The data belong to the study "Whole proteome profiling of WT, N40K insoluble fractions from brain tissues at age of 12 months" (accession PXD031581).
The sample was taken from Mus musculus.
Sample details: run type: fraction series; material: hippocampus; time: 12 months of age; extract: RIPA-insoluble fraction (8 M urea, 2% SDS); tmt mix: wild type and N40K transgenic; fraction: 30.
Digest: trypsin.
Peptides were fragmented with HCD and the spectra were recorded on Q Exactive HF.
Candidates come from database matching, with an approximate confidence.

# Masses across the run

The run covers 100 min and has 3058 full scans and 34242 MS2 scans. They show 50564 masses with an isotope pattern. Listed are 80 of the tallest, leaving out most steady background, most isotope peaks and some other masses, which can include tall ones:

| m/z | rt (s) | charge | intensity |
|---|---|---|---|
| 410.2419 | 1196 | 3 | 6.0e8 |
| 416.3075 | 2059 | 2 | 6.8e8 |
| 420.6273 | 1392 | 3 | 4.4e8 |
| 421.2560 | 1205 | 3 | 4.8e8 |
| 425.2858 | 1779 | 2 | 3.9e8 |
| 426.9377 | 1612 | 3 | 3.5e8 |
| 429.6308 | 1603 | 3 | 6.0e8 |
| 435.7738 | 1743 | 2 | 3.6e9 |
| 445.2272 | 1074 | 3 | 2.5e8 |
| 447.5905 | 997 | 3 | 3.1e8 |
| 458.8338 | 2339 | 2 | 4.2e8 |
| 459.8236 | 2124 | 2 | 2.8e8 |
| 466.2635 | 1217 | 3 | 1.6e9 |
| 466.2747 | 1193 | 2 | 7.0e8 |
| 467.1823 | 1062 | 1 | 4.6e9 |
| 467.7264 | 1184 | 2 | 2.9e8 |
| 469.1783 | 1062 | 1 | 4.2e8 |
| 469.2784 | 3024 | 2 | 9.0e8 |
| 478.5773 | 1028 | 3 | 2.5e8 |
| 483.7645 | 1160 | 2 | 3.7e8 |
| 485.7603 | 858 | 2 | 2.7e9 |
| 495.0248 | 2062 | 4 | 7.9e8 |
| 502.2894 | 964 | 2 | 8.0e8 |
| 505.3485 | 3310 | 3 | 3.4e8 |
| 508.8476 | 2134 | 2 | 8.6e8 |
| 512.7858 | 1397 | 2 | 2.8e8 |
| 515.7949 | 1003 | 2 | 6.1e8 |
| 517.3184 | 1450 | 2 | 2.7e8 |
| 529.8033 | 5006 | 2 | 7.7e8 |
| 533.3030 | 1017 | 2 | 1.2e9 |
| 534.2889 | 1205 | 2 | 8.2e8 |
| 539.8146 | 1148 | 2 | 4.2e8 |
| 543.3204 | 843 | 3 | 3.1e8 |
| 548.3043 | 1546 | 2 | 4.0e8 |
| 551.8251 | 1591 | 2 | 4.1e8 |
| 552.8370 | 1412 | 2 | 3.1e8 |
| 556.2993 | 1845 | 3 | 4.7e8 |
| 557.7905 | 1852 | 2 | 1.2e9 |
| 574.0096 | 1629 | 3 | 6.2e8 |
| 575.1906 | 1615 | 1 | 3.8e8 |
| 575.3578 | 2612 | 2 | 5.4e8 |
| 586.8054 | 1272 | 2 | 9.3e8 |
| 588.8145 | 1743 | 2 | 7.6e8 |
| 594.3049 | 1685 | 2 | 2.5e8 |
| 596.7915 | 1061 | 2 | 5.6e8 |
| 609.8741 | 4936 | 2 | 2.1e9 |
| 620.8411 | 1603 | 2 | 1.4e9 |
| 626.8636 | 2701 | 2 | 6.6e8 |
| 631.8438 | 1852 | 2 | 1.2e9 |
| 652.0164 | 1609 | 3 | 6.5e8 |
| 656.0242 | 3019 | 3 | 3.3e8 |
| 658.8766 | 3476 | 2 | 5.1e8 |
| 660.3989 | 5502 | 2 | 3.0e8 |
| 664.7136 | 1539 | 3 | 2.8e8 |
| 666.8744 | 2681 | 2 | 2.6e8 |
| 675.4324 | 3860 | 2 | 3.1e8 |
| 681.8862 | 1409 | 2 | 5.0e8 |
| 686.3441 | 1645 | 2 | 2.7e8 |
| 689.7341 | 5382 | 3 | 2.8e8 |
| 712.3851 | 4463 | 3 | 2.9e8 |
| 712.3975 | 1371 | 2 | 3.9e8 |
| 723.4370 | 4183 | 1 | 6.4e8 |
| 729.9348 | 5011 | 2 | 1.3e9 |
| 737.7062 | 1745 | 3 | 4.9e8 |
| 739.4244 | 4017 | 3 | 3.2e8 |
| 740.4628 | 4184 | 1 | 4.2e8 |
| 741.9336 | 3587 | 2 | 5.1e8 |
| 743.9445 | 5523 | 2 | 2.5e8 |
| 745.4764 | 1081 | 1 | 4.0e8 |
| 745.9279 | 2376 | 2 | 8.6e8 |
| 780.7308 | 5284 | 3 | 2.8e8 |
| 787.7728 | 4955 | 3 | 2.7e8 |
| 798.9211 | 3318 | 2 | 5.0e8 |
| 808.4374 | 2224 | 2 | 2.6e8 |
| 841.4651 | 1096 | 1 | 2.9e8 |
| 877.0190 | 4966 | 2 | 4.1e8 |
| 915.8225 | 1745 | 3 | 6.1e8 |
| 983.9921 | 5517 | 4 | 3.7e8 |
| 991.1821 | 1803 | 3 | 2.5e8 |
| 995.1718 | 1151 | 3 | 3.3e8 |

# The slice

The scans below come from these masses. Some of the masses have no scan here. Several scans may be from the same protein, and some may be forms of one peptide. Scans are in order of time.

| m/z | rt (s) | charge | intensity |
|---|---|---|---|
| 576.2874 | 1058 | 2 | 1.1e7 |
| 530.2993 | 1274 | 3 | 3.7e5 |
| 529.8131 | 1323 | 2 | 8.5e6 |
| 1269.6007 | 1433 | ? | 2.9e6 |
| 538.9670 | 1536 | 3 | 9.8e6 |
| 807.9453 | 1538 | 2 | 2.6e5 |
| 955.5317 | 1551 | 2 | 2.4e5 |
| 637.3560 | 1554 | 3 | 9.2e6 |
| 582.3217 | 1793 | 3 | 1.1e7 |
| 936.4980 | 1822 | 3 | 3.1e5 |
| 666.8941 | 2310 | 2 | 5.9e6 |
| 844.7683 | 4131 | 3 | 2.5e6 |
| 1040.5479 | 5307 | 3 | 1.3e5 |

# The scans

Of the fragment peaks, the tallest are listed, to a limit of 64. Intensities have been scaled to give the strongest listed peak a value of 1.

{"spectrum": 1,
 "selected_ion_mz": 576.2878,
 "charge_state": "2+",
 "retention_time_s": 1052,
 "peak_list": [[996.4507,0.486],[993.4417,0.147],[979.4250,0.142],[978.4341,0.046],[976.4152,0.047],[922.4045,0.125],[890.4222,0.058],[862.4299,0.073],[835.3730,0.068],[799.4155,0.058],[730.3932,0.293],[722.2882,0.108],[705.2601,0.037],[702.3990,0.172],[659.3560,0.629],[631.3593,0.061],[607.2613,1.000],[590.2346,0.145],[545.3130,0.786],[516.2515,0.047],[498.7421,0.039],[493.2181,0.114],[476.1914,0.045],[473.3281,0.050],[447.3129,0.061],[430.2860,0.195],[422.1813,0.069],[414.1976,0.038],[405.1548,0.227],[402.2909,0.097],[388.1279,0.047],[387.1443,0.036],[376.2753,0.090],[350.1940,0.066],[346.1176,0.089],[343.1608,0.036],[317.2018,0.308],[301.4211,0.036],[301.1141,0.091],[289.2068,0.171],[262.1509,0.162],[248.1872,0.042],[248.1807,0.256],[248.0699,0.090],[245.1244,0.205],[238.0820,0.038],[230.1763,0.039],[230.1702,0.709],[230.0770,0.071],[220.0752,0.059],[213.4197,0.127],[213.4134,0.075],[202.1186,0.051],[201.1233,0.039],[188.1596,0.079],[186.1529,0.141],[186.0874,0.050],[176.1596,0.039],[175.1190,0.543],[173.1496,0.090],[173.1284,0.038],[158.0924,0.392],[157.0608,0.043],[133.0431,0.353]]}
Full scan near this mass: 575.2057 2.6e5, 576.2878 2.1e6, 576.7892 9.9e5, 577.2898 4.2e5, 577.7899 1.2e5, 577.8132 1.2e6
Fragment ions: 175.1190 [y1], 262.1509 [y2], 422.1813 [y3], 493.2181 [y4], 607.2613 [y5], 722.2882 [y6], 835.3730 [y7], 317.2018 [b1], 430.2860 [b2], 545.3130 [b3], 659.3560 [b4], 730.3932 [b5], 890.4222 [b6], 158.0924 [y1-17], 245.1244 [y2-17], 405.1548 [y3-17], 476.1914 [y4-17], 590.2346 [y5-17], 705.2601 [y6-17], 289.2068 [a1], 402.2909 [a2], 631.3593 [a4], 702.3990 [a5], 862.4299 [a6], 186.0874 [NA internal], 220.0752 [C[Carbamidomethyl]S-28 internal], 230.0770 [DN internal], 248.0699 [C[Carbamidomethyl]S internal], 301.1141 [DNA internal], 343.1608 [LDN internal], 346.1176 [NAC[Carbamidomethyl] internal], 414.1976 [LDNA internal], 133.0431 [imm. C(cam)], 230.1702 [tag ion]
Interpretation: [TMT6plex]-SLDNAC[Carbamidomethyl]SR (confidence 0.99)
Protein: Ciliary rootlet coiled-coil protein 2 (Crocc2, F6XLV1)

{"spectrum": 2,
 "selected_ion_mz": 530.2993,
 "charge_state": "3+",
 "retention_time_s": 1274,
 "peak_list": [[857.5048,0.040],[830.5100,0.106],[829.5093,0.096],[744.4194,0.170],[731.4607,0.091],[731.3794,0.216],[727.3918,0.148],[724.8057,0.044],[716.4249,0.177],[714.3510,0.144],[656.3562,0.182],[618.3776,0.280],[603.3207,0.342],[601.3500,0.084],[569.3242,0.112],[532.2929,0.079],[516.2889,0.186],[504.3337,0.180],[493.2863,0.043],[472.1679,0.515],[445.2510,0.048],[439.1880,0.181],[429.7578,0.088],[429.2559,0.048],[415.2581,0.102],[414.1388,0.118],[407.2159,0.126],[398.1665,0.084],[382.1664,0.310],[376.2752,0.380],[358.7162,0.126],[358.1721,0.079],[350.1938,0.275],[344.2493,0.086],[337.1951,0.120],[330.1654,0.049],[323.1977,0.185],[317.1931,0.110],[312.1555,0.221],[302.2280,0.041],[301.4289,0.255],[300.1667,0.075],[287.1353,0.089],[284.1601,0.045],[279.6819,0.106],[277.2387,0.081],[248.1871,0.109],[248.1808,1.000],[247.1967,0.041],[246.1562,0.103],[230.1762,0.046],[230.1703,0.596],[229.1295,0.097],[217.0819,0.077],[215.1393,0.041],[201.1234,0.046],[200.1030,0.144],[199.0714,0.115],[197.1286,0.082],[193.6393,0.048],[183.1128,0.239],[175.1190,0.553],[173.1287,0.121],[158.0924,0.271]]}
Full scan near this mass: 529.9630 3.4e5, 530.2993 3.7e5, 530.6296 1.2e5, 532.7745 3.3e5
Fragment ions: 175.1190 [y1], 246.1562 [y2], 317.1931 [y3], 445.2510 [y4], 516.2889 [y5], 603.3207 [y6], 731.3794 [y7], 193.6393 [b1^2+], 337.1951 [b4^2+], 744.4194 [b5], 857.5048 [b6], 429.2559 [b6^2+], 493.2863 [b7^2+], 158.0924 [y1-17], 229.1295 [y2-17], 300.1667 [y3-17], 714.3510 [y7-17], 569.3242 [b3-17], 656.3562 [b4-17], 727.3918 [b5-17], 716.4249 [a5], 829.5093 [a6], 287.1353 [QSA internal], 358.1721 [SAQA internal], 230.1703 [tag ion], 429.7578 [b6^2+ isotope], 830.5100 [a6 isotope]
Interpretation: [TMT6plex]-RAESALQSAQAAR isolated at M+1 (confidence 0.99)
Protein: Ciliary rootlet coiled-coil protein 2 (Crocc2, F6XLV1)

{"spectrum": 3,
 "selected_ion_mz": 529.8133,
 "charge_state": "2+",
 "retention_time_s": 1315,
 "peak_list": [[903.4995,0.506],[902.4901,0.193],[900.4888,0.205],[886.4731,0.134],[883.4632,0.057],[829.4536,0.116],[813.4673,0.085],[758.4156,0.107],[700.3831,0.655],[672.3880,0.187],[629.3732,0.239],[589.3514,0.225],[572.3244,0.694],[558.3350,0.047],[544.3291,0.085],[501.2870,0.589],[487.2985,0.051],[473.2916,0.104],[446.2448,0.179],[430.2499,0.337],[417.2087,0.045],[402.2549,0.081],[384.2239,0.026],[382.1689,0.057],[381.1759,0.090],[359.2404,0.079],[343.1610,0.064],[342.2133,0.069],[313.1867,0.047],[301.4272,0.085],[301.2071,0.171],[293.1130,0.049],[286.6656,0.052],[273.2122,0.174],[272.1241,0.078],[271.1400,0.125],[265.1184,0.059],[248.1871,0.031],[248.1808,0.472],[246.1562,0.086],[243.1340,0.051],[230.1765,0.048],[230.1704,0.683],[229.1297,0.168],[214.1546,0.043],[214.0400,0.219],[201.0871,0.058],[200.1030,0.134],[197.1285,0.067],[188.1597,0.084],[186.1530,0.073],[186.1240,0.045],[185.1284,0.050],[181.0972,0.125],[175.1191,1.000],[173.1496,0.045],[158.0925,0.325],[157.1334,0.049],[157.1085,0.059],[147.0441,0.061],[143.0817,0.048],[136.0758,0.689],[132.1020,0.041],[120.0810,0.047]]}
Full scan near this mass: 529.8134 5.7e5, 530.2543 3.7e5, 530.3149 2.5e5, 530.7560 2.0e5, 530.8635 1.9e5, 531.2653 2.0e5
Fragment ions: 175.1191 [y1], 246.1562 [y2], 359.2404 [y3], 487.2985 [y4], 558.3350 [y5], 629.3732 [y6], 758.4156 [y7], 301.2071 [b1], 430.2499 [b2], 501.2870 [b3], 572.3244 [b4], 700.3831 [b5], 813.4673 [b6], 157.1085 [y1-18], 158.0925 [y1-17], 229.1297 [y2-17], 342.2133 [y3-17], 273.2122 [a1], 402.2549 [a2], 473.2916 [a3], 544.3291 [a4], 672.3880 [a5], 143.0817 [AA internal], 157.1334 [LA-28 internal], 185.1284 [LA internal], 200.1030 [AQ internal], 201.0871 [EA internal], 271.1400 [AAQ internal], 272.1241 [EAA internal], 313.1867 [AQL internal], 384.2239 [AAQL internal], 230.1704 [tag ion]
Interpretation: [TMT6plex]-AEAAQLAR (confidence 0.99)
Protein: Ciliary rootlet coiled-coil protein 2 (Crocc2, F6XLV1)

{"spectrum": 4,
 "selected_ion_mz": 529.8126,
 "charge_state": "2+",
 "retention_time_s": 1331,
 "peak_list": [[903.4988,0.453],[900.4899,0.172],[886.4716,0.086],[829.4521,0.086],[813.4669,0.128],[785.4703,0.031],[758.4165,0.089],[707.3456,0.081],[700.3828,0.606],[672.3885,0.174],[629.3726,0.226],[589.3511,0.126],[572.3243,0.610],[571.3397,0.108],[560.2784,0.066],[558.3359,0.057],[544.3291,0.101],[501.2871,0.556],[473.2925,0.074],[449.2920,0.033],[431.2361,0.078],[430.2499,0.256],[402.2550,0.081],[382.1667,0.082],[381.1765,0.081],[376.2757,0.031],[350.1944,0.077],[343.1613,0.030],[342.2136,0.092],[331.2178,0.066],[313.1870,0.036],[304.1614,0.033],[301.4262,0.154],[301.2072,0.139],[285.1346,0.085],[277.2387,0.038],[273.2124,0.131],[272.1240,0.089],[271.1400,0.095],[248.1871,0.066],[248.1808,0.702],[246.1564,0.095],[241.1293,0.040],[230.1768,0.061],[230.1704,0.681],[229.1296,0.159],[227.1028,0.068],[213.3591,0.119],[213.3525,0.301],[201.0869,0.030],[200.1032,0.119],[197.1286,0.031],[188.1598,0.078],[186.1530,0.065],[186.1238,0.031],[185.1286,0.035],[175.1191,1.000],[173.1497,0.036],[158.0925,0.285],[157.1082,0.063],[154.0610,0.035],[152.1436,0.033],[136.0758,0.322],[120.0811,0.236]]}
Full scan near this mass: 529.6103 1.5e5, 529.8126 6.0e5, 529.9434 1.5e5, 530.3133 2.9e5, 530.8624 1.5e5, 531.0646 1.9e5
Same precursor as scan 3 and at about the same time. The peaks in common include scan 3's b4, b5, b6, y1, y2, y5, y6 and y7.
Fragment ions: 175.1191 [y1], 246.1564 [y2], 558.3359 [y5], 629.3726 [y6], 758.4165 [y7], 301.2072 [b1], 430.2499 [b2], 501.2871 [b3], 572.3243 [b4], 700.3828 [b5], 813.4669 [b6], 157.1082 [y1-18], 158.0925 [y1-17], 229.1296 [y2-17], 342.2136 [y3-17], 273.2124 [a1], 402.2550 [a2], 473.2925 [a3], 544.3291 [a4], 672.3885 [a5], 785.4703 [a6], 185.1286 [LA internal], 200.1032 [AQ internal], 201.0869 [EA internal], 271.1400 [AAQ internal], 272.1240 [EAA internal], 313.1870 [AQL internal], 230.1704 [tag ion]
Interpretation: [TMT6plex]-AEAAQLAR (confidence 0.99)
Protein: Ciliary rootlet coiled-coil protein 2 (Crocc2, F6XLV1)

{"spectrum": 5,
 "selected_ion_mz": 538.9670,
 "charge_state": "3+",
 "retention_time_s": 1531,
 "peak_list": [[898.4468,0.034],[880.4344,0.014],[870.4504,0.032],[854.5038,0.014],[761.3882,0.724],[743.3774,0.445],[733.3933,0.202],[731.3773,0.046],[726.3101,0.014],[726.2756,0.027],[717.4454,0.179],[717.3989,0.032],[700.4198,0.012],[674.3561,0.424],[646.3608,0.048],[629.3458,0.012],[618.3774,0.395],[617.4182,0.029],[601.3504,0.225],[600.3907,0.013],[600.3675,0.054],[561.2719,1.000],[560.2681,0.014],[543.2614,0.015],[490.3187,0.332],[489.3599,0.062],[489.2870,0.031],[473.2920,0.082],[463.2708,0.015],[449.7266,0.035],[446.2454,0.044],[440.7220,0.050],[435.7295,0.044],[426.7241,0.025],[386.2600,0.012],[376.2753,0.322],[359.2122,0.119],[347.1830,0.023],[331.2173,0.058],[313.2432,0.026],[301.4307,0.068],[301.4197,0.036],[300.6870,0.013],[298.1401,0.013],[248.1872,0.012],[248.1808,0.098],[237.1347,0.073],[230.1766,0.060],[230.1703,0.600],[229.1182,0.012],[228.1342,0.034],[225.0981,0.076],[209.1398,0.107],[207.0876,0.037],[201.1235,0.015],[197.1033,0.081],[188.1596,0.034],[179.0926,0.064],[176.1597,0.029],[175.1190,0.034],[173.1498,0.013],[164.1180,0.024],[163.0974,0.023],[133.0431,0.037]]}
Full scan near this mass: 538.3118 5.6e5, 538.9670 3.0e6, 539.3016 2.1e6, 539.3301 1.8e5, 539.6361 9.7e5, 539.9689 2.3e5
Fragment ions: 376.2753 [y1], 490.3187 [y2], 618.3774 [y3], 717.4454 [y4], 854.5038 [y5], 359.2122 [b1], 446.2454 [b2], 561.2719 [b3], 674.3561 [b4], 761.3882 [b5], 898.4468 [b6], 449.7266 [b6^2+], 473.2920 [y2-17], 600.3675 [y3-18], 601.3504 [y3-17], 700.4198 [y4-17], 543.2614 [b3-18], 743.3774 [b5-18], 880.4344 [b6-18], 440.7220 [b6-18^2+], 331.2173 [a1], 646.3608 [a4], 733.3933 [a5], 870.4504 [a6], 197.1033 [SH-28 internal], 201.1235 [LS internal], 207.0876 [SH-18 internal], 209.1398 [HV-28 internal], 225.0981 [SH internal], 228.1342 [VQ internal], 229.1182 [DL internal], 237.1347 [HV internal], 230.1703 [tag ion]
Interpretation: [TMT6plex]-ESDLSHVQNK[TMT6plex] (confidence 0.99)
Protein: Heterogeneous nuclear ribonucleoprotein Q (Hnrnpr, Q8VHM5)

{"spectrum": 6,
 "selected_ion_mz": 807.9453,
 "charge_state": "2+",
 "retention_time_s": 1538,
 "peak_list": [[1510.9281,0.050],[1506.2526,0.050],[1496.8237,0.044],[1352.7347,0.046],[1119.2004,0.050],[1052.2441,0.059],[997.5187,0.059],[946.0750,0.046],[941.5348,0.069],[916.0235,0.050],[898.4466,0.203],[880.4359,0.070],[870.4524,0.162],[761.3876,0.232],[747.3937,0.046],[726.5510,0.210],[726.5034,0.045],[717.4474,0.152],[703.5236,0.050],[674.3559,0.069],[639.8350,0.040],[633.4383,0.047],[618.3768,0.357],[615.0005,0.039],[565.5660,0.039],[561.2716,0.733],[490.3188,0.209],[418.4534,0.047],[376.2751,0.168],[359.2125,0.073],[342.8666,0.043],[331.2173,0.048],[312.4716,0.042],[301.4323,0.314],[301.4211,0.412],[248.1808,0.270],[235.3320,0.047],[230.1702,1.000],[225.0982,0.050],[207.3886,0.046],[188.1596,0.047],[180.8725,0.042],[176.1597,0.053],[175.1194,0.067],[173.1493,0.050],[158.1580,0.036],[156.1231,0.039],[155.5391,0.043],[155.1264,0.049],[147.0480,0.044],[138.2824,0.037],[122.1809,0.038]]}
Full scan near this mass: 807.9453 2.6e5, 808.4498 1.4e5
The same neutral mass as scan 5, in a different charge state and at about the same time. Shared peaks include that scan's b3, b4, b5, b6, y1, y2, y3 and y4.
Fragment ions: 376.2751 [y1], 490.3188 [y2], 618.3768 [y3], 717.4474 [y4], 941.5348 [y6], 359.2125 [b1], 561.2716 [b3], 674.3559 [b4], 761.3876 [b5], 898.4466 [b6], 997.5187 [b7], 880.4359 [b6-18], 331.2173 [a1], 870.4524 [a6], 230.1702 [tag ion]
Interpretation: [TMT6plex]-ESDLSHVQNK[TMT6plex] (confidence 0.99)
Protein: Heterogeneous nuclear ribonucleoprotein Q (Hnrnpr, Q8VHM5)

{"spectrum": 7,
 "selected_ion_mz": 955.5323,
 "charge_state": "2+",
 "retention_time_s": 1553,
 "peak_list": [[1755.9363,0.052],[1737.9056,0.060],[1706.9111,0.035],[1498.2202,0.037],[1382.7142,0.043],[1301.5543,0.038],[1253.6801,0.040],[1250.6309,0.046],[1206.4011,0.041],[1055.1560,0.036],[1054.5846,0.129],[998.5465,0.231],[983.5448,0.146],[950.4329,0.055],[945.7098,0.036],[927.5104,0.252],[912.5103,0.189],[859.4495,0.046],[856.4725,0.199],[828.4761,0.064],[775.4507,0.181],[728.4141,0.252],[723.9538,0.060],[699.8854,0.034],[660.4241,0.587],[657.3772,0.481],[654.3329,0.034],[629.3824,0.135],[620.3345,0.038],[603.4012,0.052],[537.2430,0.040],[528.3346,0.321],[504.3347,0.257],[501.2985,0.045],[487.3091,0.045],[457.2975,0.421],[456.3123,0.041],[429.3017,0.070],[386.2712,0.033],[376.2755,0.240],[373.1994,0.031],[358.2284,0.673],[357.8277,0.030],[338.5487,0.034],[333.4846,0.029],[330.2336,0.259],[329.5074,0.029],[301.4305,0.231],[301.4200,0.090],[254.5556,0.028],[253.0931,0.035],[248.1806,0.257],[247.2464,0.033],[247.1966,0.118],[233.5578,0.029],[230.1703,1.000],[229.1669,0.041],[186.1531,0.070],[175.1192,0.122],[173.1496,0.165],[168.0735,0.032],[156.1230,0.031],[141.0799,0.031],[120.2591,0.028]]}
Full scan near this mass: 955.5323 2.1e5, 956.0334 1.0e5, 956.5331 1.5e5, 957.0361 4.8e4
Fragment ions: 376.2755 [y1], 504.3347 [y2], 603.4012 [y3], 660.4241 [y4], 775.4507 [y5], 912.5103 [y6], 983.5448 [y7], 1054.5846 [y8], 1253.6801 [y10], 1382.7142 [y11], 358.2284 [b1], 457.2975 [b2], 528.3346 [b3], 657.3772 [b4], 728.4141 [b5], 856.4725 [b6], 927.5104 [b7], 998.5465 [b8], 1250.6309 [b10], 654.3329 [b11^2+], 487.3091 [y2-17], 330.2336 [a1], 429.3017 [a2], 629.3824 [a4], 828.4761 [a6], 253.0931 [HD internal], 230.1703 [tag ion]
Interpretation: [TMT6plex]-QVAEAQAAHDGVQK[TMT6plex] (confidence 0.99)
Protein: Ciliary rootlet coiled-coil protein 2 (Crocc2, F6XLV1)

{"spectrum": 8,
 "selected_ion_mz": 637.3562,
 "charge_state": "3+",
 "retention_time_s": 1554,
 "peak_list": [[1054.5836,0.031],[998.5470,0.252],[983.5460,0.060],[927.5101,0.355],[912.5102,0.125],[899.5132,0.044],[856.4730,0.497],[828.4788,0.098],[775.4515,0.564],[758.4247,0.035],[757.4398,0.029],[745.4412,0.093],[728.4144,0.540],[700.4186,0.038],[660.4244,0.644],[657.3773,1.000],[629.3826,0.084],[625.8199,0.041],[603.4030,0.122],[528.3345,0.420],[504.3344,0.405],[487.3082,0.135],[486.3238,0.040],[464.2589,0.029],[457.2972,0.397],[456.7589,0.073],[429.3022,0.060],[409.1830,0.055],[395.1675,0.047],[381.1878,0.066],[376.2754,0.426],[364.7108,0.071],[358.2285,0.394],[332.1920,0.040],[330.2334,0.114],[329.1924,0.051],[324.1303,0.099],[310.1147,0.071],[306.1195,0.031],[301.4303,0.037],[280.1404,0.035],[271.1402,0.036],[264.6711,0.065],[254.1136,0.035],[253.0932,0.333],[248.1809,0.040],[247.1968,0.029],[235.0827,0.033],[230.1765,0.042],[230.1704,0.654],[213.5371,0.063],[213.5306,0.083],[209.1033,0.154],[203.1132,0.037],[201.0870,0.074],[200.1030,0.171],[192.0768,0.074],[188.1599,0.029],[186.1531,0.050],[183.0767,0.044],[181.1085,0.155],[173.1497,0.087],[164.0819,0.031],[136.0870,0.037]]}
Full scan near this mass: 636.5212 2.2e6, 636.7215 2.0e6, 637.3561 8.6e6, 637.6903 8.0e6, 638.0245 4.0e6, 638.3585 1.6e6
The same neutral mass as scan 7, in a different charge state and at about the same time. The peaks in common include scan 7's y1, y2, y3, y4, y5, y6, y7 and y8.
Fragment ions: 376.2754 [y1], 504.3344 [y2], 603.4030 [y3], 660.4244 [y4], 775.4515 [y5], 912.5102 [y6], 456.7589 [y6^2+], 983.5460 [y7], 1054.5836 [y8], 358.2285 [b1], 457.2972 [b2], 528.3345 [b3], 657.3773 [b4], 728.4144 [b5], 856.4730 [b6], 927.5101 [b7], 998.5470 [b8], 625.8199 [b10^2+], 486.3238 [y2-18], 487.3082 [y2-17], 757.4398 [y5-18], 758.4247 [y5-17], 330.2334 [a1], 429.3022 [a2], 629.3826 [a4], 700.4186 [a5], 828.4788 [a6], 899.5132 [a7], 181.1085 [AH-28 internal], 183.0767 [AE-18 internal], 200.1030 [AQ internal], 201.0870 [AE internal], 209.1033 [AH internal], 253.0932 [HD internal], 271.1402 [AQA internal], 280.1404 [AAH internal], 310.1147 [HDG internal], 324.1303 [AHD internal], 395.1675 [AAHD internal], 409.1830 [HDGV internal], 230.1704 [tag ion]
Interpretation: [TMT6plex]-QVAEAQAAHDGVQK[TMT6plex] (confidence 0.99)
Protein: Ciliary rootlet coiled-coil protein 2 (Crocc2, F6XLV1)

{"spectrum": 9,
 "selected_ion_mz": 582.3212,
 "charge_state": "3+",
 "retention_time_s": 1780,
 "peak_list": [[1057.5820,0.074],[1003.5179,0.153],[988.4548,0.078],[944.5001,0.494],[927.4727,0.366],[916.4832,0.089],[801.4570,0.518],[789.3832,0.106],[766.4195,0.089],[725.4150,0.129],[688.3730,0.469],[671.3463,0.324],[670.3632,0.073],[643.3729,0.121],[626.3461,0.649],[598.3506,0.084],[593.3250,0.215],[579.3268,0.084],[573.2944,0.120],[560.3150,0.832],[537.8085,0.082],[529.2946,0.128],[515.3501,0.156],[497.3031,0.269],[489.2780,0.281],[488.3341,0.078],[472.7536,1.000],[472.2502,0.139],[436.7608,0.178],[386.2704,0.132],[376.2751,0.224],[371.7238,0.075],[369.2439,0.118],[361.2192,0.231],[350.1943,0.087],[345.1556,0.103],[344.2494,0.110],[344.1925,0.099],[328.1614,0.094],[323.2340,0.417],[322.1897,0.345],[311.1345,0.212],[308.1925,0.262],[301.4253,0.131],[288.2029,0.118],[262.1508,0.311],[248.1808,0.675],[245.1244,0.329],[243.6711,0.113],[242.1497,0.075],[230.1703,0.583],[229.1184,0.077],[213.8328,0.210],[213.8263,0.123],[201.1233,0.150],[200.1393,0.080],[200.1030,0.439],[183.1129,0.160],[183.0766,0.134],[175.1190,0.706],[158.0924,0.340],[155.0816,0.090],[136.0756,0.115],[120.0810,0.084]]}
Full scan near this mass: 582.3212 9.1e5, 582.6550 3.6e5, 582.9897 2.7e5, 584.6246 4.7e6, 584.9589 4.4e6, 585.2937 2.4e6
Fragment ions: 175.1190 [y1], 262.1508 [y2], 361.2192 [y3], 489.2780 [y4], 560.3150 [y5], 688.3730 [y6], 801.4570 [y7], 916.4832 [y8], 1003.5179 [y9], 386.2704 [b1], 643.3729 [b3], 322.1897 [b3^2+], 371.7238 [b4^2+], 944.5001 [b6], 472.7536 [b6^2+], 1057.5820 [b7], 529.2946 [b7^2+], 593.3250 [b8^2+], 158.0924 [y1-17], 245.1244 [y2-17], 344.1925 [y3-17], 472.2502 [y4-17], 670.3632 [y6-18], 671.3463 [y6-17], 497.3031 [b2-17], 626.3461 [b3-17], 725.4150 [b4-17], 927.4727 [b6-17], 200.1030 [QA internal], 201.1233 [EV-28 internal], 229.1184 [EV internal], 242.1497 [LQ internal], 328.1614 [QAQ internal], 230.1703 [tag ion]
Interpretation: [TMT6plex]-RQEVSDLQAQVSR (confidence 0.99)
Protein: Ciliary rootlet coiled-coil protein 2 (Crocc2, F6XLV1)

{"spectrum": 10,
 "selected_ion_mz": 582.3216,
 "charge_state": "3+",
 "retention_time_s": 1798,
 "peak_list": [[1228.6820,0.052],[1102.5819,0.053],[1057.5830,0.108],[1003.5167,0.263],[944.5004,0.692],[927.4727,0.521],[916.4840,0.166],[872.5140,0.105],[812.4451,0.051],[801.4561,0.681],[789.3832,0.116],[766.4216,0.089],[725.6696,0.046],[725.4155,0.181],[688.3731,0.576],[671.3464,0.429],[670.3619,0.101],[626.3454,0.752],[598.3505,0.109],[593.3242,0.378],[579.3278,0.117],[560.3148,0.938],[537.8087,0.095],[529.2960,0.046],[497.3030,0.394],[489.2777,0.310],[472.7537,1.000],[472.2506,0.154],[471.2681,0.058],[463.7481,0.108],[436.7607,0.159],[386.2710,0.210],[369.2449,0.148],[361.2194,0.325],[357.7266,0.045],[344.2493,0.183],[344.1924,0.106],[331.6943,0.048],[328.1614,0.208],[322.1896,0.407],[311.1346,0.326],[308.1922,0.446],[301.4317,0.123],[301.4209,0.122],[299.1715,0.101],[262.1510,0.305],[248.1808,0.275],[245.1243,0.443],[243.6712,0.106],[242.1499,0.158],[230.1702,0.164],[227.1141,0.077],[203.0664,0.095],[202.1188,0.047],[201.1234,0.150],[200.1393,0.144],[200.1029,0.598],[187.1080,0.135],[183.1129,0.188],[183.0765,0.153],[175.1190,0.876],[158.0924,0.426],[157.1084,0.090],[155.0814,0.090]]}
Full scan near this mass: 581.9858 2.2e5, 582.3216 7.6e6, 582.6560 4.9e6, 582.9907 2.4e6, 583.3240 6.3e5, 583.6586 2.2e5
The same precursor as scan 9 and at about the same time. Shared peaks include that scan's y2, y3, y4, y5, y6, y7, y8 and y9.
Fragment ions: 175.1190 [y1], 262.1510 [y2], 361.2194 [y3], 489.2777 [y4], 560.3148 [y5], 688.3731 [y6], 801.4561 [y7], 916.4840 [y8], 1003.5167 [y9], 1102.5819 [y10], 386.2710 [b1], 322.1896 [b3^2+], 944.5004 [b6], 472.7537 [b6^2+], 1057.5830 [b7], 529.2960 [b7^2+], 593.3242 [b8^2+], 157.1084 [y1-18], 158.0924 [y1-17], 245.1243 [y2-17], 344.1924 [y3-17], 471.2681 [y4-18], 472.2506 [y4-17], 670.3619 [y6-18], 671.3464 [y6-17], 497.3030 [b2-17], 626.3454 [b3-17], 725.4155 [b4-17], 812.4451 [b5-17], 927.4727 [b6-17], 463.7481 [b6-18^2+], 187.1080 [VS internal], 200.1029 [QA internal], 203.0664 [SD internal], 242.1499 [LQ internal], 299.1715 [AQV internal], 328.1614 [QAQ internal], 230.1702 [tag ion]
Interpretation: [TMT6plex]-RQEVSDLQAQVSR (confidence 0.99)
Protein: Ciliary rootlet coiled-coil protein 2 (Crocc2, F6XLV1)

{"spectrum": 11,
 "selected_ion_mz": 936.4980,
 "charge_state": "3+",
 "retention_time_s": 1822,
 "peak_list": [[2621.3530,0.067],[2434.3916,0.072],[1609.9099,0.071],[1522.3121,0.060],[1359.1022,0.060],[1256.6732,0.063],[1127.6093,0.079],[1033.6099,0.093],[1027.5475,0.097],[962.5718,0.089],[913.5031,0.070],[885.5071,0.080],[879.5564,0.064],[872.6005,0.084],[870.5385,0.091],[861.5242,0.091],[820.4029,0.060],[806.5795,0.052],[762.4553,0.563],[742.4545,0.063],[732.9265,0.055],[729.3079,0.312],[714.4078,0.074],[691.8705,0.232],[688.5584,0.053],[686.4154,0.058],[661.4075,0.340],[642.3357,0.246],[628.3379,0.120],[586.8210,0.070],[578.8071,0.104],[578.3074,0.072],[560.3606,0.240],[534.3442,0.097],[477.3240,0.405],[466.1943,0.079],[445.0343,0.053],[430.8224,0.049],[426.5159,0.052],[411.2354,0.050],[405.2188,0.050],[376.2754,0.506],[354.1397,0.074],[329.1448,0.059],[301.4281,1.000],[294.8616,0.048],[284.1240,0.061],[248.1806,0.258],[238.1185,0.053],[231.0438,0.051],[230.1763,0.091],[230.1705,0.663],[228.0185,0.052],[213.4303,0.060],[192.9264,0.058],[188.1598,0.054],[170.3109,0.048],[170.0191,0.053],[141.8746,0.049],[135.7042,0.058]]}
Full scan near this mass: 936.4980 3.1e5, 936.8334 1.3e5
Fragment ions: 376.2754 [y1], 477.3240 [y2], 714.4078 [b4], 913.5031 [b6], 1027.5475 [b7], 578.3074 [b8^2+], 642.3357 [b9^2+], 691.8705 [b10^2+], 560.3606 [y3-64], 661.4075 [y4-64], 762.4553 [y5-64], 405.2188 [y5-17^2+], 861.5242 [y6-64], 962.5718 [y7-64], 1033.6099 [y8-64], 686.4154 [a4], 885.5071 [a6], 329.1448 [QEA internal], 230.1705 [tag ion]
Interpretation: [TMT6plex]-ARQEAQNQQVQAEATVTTM[Oxidation]TK[TMT6plex] (confidence 0.90)
Protein: Ciliary rootlet coiled-coil protein 2 (Crocc2, F6XLV1)

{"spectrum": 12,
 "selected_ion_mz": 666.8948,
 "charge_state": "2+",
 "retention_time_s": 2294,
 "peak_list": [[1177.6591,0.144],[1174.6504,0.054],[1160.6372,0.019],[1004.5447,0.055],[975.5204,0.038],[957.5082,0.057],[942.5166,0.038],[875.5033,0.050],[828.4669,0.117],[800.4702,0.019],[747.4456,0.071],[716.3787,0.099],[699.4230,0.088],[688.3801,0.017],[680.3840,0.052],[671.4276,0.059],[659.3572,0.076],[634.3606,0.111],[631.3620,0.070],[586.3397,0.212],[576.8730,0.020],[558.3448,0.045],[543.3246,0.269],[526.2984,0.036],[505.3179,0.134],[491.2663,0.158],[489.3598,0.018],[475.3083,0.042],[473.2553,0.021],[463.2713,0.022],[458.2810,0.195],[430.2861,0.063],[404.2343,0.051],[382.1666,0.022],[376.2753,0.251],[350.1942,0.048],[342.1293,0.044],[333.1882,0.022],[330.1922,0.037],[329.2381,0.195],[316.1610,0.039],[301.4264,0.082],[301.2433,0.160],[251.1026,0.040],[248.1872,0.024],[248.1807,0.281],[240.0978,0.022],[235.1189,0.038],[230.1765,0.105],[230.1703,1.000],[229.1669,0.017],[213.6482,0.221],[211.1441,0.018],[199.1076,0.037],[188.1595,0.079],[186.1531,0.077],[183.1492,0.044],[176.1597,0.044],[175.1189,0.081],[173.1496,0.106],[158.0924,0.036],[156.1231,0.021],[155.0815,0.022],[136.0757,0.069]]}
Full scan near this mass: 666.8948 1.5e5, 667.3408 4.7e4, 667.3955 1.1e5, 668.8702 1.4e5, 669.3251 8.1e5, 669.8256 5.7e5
Fragment ions: 376.2753 [y1], 505.3179 [y2], 634.3606 [y3], 747.4456 [y4], 875.5033 [y5], 1004.5447 [y6], 329.2381 [b1], 458.2810 [b2], 586.3397 [b3], 699.4230 [b4], 828.4669 [b5], 957.5082 [b6], 301.2433 [a1], 430.2861 [a2], 558.3448 [a3], 671.4276 [a4], 800.4702 [a5], 230.1703 [tag ion]
Interpretation: [TMT6plex]-VEQLEEK[TMT6plex] (confidence 0.99)
Protein: Ciliary rootlet coiled-coil protein 2 (Crocc2, F6XLV1)

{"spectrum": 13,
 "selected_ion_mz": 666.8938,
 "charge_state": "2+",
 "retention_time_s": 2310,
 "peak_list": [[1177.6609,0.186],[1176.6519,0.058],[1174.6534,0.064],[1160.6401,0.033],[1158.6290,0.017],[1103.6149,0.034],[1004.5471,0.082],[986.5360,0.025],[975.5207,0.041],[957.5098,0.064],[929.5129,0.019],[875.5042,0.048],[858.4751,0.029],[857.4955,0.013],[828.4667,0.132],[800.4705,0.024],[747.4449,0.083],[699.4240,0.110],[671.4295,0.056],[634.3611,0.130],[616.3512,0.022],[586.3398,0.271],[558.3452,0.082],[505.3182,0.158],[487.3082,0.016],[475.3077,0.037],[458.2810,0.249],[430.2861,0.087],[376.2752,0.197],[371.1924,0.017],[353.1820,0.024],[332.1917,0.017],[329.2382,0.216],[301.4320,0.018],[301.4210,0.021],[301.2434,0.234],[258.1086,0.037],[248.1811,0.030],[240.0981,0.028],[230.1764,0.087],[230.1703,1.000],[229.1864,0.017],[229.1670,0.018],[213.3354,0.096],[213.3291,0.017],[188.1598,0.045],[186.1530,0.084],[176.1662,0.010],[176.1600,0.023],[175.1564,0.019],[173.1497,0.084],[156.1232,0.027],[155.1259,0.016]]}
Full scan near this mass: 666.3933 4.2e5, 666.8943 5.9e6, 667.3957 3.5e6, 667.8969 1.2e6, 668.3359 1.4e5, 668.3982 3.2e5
Same precursor as scan 12 and at about the same time. Recurring here: that scan's b5, b6, y1, y2, y3, y4, y5 and y6.
Fragment ions: 376.2752 [y1], 505.3182 [y2], 634.3611 [y3], 747.4449 [y4], 875.5042 [y5], 1004.5471 [y6], 329.2382 [b1], 458.2810 [b2], 586.3398 [b3], 699.4240 [b4], 828.4667 [b5], 957.5098 [b6], 487.3082 [y2-18], 616.3512 [y3-18], 857.4955 [y5-18], 858.4751 [y5-17], 986.5360 [y6-18], 301.2434 [a1], 430.2861 [a2], 558.3452 [a3], 671.4295 [a4], 800.4705 [a5], 929.5129 [a6], 240.0981 [EQ-18 internal], 258.1086 [EQ internal], 353.1820 [EQL-18 internal], 371.1924 [EQL internal], 230.1703 [tag ion]
Interpretation: [TMT6plex]-VEQLEEK[TMT6plex] (confidence 0.99)
Protein: Ciliary rootlet coiled-coil protein 2 (Crocc2, F6XLV1)

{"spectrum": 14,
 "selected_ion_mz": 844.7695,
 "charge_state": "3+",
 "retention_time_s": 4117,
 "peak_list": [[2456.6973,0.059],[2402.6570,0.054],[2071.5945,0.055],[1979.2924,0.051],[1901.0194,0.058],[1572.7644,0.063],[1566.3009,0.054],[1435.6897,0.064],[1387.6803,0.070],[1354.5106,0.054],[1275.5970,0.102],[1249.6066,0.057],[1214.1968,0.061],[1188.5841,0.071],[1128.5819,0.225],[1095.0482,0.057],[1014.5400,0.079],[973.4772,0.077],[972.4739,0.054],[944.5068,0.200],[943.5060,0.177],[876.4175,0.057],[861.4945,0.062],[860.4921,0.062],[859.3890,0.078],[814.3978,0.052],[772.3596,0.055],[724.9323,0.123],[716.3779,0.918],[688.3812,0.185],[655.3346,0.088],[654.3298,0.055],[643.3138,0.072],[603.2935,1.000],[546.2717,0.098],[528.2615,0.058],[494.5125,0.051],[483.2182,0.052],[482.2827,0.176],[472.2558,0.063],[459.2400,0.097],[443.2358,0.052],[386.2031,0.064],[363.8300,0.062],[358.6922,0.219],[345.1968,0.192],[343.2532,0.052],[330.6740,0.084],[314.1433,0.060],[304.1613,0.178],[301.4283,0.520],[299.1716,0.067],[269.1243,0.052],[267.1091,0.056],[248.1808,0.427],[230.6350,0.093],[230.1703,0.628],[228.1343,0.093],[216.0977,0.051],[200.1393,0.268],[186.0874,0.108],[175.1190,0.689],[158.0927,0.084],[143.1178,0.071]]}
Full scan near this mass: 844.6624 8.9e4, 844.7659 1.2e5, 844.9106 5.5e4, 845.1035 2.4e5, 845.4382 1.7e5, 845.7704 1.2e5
Fragment ions: 175.1190 [y1], 304.1613 [y2], 230.6350 [y3^2+], 330.6740 [y5^2+], 876.4175 [y7], 345.1968 [b1], 459.2400 [b2], 546.2717 [b3], 603.2935 [b4], 716.3779 [b5], 943.5060 [b7], 1014.5400 [b8], 1128.5819 [b9], 158.0927 [y1-17], 443.2358 [y3-17], 643.3138 [y5-17], 772.3596 [y6-17], 859.3890 [y7-17], 972.4739 [y8-17], 1387.6803 [y12-17], 1572.7644 [y14-17], 528.2615 [b3-18], 688.3812 [a5], 186.0874 [AN internal], 200.1393 [QV-28 internal], 216.0977 [SQ internal], 228.1343 [QV internal], 299.1716 [GIQ internal], 386.2031 [SGIQ internal], 230.1703 [tag ion], 944.5068 [b7 isotope]
Interpretation: [TMT6plex]-DNSGIQVANLSSQLSEAERER (confidence 0.99)
Protein: Ciliary rootlet coiled-coil protein 2 (Crocc2, F6XLV1)

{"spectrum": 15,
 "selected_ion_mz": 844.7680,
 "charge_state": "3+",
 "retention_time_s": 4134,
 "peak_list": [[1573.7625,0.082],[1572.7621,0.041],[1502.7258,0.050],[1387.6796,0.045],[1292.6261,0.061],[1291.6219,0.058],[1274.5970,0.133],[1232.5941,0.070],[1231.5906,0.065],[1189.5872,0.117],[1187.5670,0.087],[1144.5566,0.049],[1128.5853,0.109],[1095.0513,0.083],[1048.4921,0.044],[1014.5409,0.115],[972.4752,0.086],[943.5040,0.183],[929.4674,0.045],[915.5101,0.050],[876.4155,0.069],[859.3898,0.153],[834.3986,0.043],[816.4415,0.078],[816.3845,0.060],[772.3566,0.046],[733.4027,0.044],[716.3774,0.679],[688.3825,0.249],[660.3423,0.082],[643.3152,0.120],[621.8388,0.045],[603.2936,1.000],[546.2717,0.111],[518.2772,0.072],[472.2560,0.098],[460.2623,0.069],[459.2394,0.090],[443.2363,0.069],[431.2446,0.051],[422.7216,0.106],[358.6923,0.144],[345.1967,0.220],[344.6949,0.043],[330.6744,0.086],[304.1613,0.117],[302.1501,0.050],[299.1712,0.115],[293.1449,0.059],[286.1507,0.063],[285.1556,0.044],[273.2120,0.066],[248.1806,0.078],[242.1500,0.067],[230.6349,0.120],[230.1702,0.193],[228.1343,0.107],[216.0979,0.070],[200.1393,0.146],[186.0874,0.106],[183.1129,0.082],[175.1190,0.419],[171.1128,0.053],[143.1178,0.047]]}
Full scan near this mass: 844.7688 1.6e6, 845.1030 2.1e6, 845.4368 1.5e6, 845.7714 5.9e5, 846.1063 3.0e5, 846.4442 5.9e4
Same precursor as scan 14 and at about the same time. Shared peaks include scan 14's b7, b8, b9, y1, y2, y3^2+, y5^2+ and y7.
Fragment ions: 175.1190 [y1], 304.1613 [y2], 460.2623 [y3], 230.6349 [y3^2+], 660.3423 [y5], 330.6744 [y5^2+], 876.4155 [y7], 1291.6219 [y11], 345.1967 [b1], 459.2394 [b2], 546.2717 [b3], 603.2936 [b4], 716.3774 [b5], 943.5040 [b7], 1014.5409 [b8], 1128.5853 [b9], 286.1507 [y2-18], 443.2363 [y3-17], 643.3152 [y5-17], 772.3566 [y6-17], 859.3898 [y7-17], 972.4752 [y8-17], 1187.5670 [y10-17], 1274.5970 [y11-17], 1387.6796 [y12-17], 1572.7621 [y14-17], 431.2446 [a2], 518.2772 [a3], 688.3825 [a5], 915.5101 [a7], 143.1178 [GI-28 internal], 171.1128 [GI internal], 186.0874 [AN internal], 200.1393 [QV-28 internal], 216.0979 [SQ internal], 228.1343 [QV internal], 242.1500 [IQ internal], 285.1556 [VAN internal], 299.1712 [GIQ internal], 230.1702 [tag ion], 1292.6261 [y11 isotope]
Interpretation: [TMT6plex]-DNSGIQVANLSSQLSEAERER (confidence 0.99)
Protein: Ciliary rootlet coiled-coil protein 2 (Crocc2, F6XLV1)

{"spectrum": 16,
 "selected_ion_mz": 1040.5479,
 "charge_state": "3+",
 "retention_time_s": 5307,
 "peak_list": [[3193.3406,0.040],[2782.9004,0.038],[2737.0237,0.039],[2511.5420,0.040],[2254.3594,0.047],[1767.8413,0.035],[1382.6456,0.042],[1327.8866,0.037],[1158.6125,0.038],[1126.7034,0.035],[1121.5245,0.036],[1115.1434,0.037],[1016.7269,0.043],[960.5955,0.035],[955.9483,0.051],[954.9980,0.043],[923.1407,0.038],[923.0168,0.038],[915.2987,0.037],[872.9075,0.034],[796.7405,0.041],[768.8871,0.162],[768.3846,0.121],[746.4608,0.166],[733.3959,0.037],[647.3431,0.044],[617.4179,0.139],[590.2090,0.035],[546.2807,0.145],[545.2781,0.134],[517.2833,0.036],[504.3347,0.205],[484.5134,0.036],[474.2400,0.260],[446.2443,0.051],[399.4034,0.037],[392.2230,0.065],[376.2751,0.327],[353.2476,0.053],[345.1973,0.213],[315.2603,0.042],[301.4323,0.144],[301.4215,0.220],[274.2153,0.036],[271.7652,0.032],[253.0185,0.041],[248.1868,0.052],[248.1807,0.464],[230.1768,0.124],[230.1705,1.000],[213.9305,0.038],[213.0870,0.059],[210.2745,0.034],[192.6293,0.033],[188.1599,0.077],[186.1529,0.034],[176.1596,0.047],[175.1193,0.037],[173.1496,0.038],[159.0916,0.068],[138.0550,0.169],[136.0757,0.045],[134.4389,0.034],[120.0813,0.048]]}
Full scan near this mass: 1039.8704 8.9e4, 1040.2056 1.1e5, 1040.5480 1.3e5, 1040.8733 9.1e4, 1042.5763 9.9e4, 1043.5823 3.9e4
Fragment ions: 376.2751 [y1], 504.3347 [y2], 617.4179 [y3], 746.4608 [y4], 960.5955 [y6], 345.1973 [b1], 474.2400 [b2], 545.2781 [b3], 768.3846 [b9^2+], 1121.5245 [b15-17^2+], 446.2443 [a2], 517.2833 [a3], 120.0813 [imm. F], 136.0757 [imm. Y], 230.1705 [tag ion], 546.2807 [b3 isotope], 768.8871 [b9^2+ isotope]
Interpretation: [TMT6plex]-DEAPYK[TMT6plex]EEDVC[Carbamidomethyl]DTFTIELQK[TMT6plex] isolated at M+2 (confidence 0.90)
Protein: Multiple PDZ domain protein (Mpdz, Q8VBX6)

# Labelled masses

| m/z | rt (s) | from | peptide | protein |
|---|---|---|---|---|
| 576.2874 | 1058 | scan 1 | [TMT6plex]-SLDNAC[Carbamidomethyl]SR | Crocc2 |
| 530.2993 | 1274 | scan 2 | [TMT6plex]-RAESALQSAQAAR isolated at M+1 | Crocc2 |
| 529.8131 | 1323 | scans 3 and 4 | [TMT6plex]-AEAAQLAR | Crocc2 |
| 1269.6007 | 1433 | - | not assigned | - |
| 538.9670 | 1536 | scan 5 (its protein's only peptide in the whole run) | [TMT6plex]-ESDLSHVQNK[TMT6plex] | Hnrnpr (rests on one peptide) |
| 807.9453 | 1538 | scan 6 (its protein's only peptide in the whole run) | [TMT6plex]-ESDLSHVQNK[TMT6plex] | Hnrnpr (rests on one peptide) |
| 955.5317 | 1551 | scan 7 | [TMT6plex]-QVAEAQAAHDGVQK[TMT6plex] | Crocc2 |
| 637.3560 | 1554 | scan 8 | [TMT6plex]-QVAEAQAAHDGVQK[TMT6plex] | Crocc2 |
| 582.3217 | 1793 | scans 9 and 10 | [TMT6plex]-RQEVSDLQAQVSR | Crocc2 |
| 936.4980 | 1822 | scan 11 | [TMT6plex]-ARQEAQNQQVQAEATVTTM[Oxidation]TK[TMT6plex] | Crocc2 |
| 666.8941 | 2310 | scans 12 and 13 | [TMT6plex]-VEQLEEK[TMT6plex] | Crocc2 |
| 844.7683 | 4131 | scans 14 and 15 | [TMT6plex]-DNSGIQVANLSSQLSEAERER | Crocc2 |
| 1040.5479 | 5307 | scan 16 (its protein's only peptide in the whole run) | [TMT6plex]-DEAPYK[TMT6plex]EEDVC[Carbamidomethyl]DTFTIELQK[TMT6plex] isolated at M+2 | Mpdz (rests on one peptide) |

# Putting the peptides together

- Scans 1, 2, 3, 4, 7, 8, 9, 10, 11, 12, 13, 14 and 15: 8 peptides of Ciliary rootlet coiled-coil protein 2 (Crocc2, F6XLV1). These scans cover residues 573-579, 839-846, 992-1012, 1190-1202, 1220-1233, 1294-1301, 1413-1433 and 1456-1468 of its 1638 residues.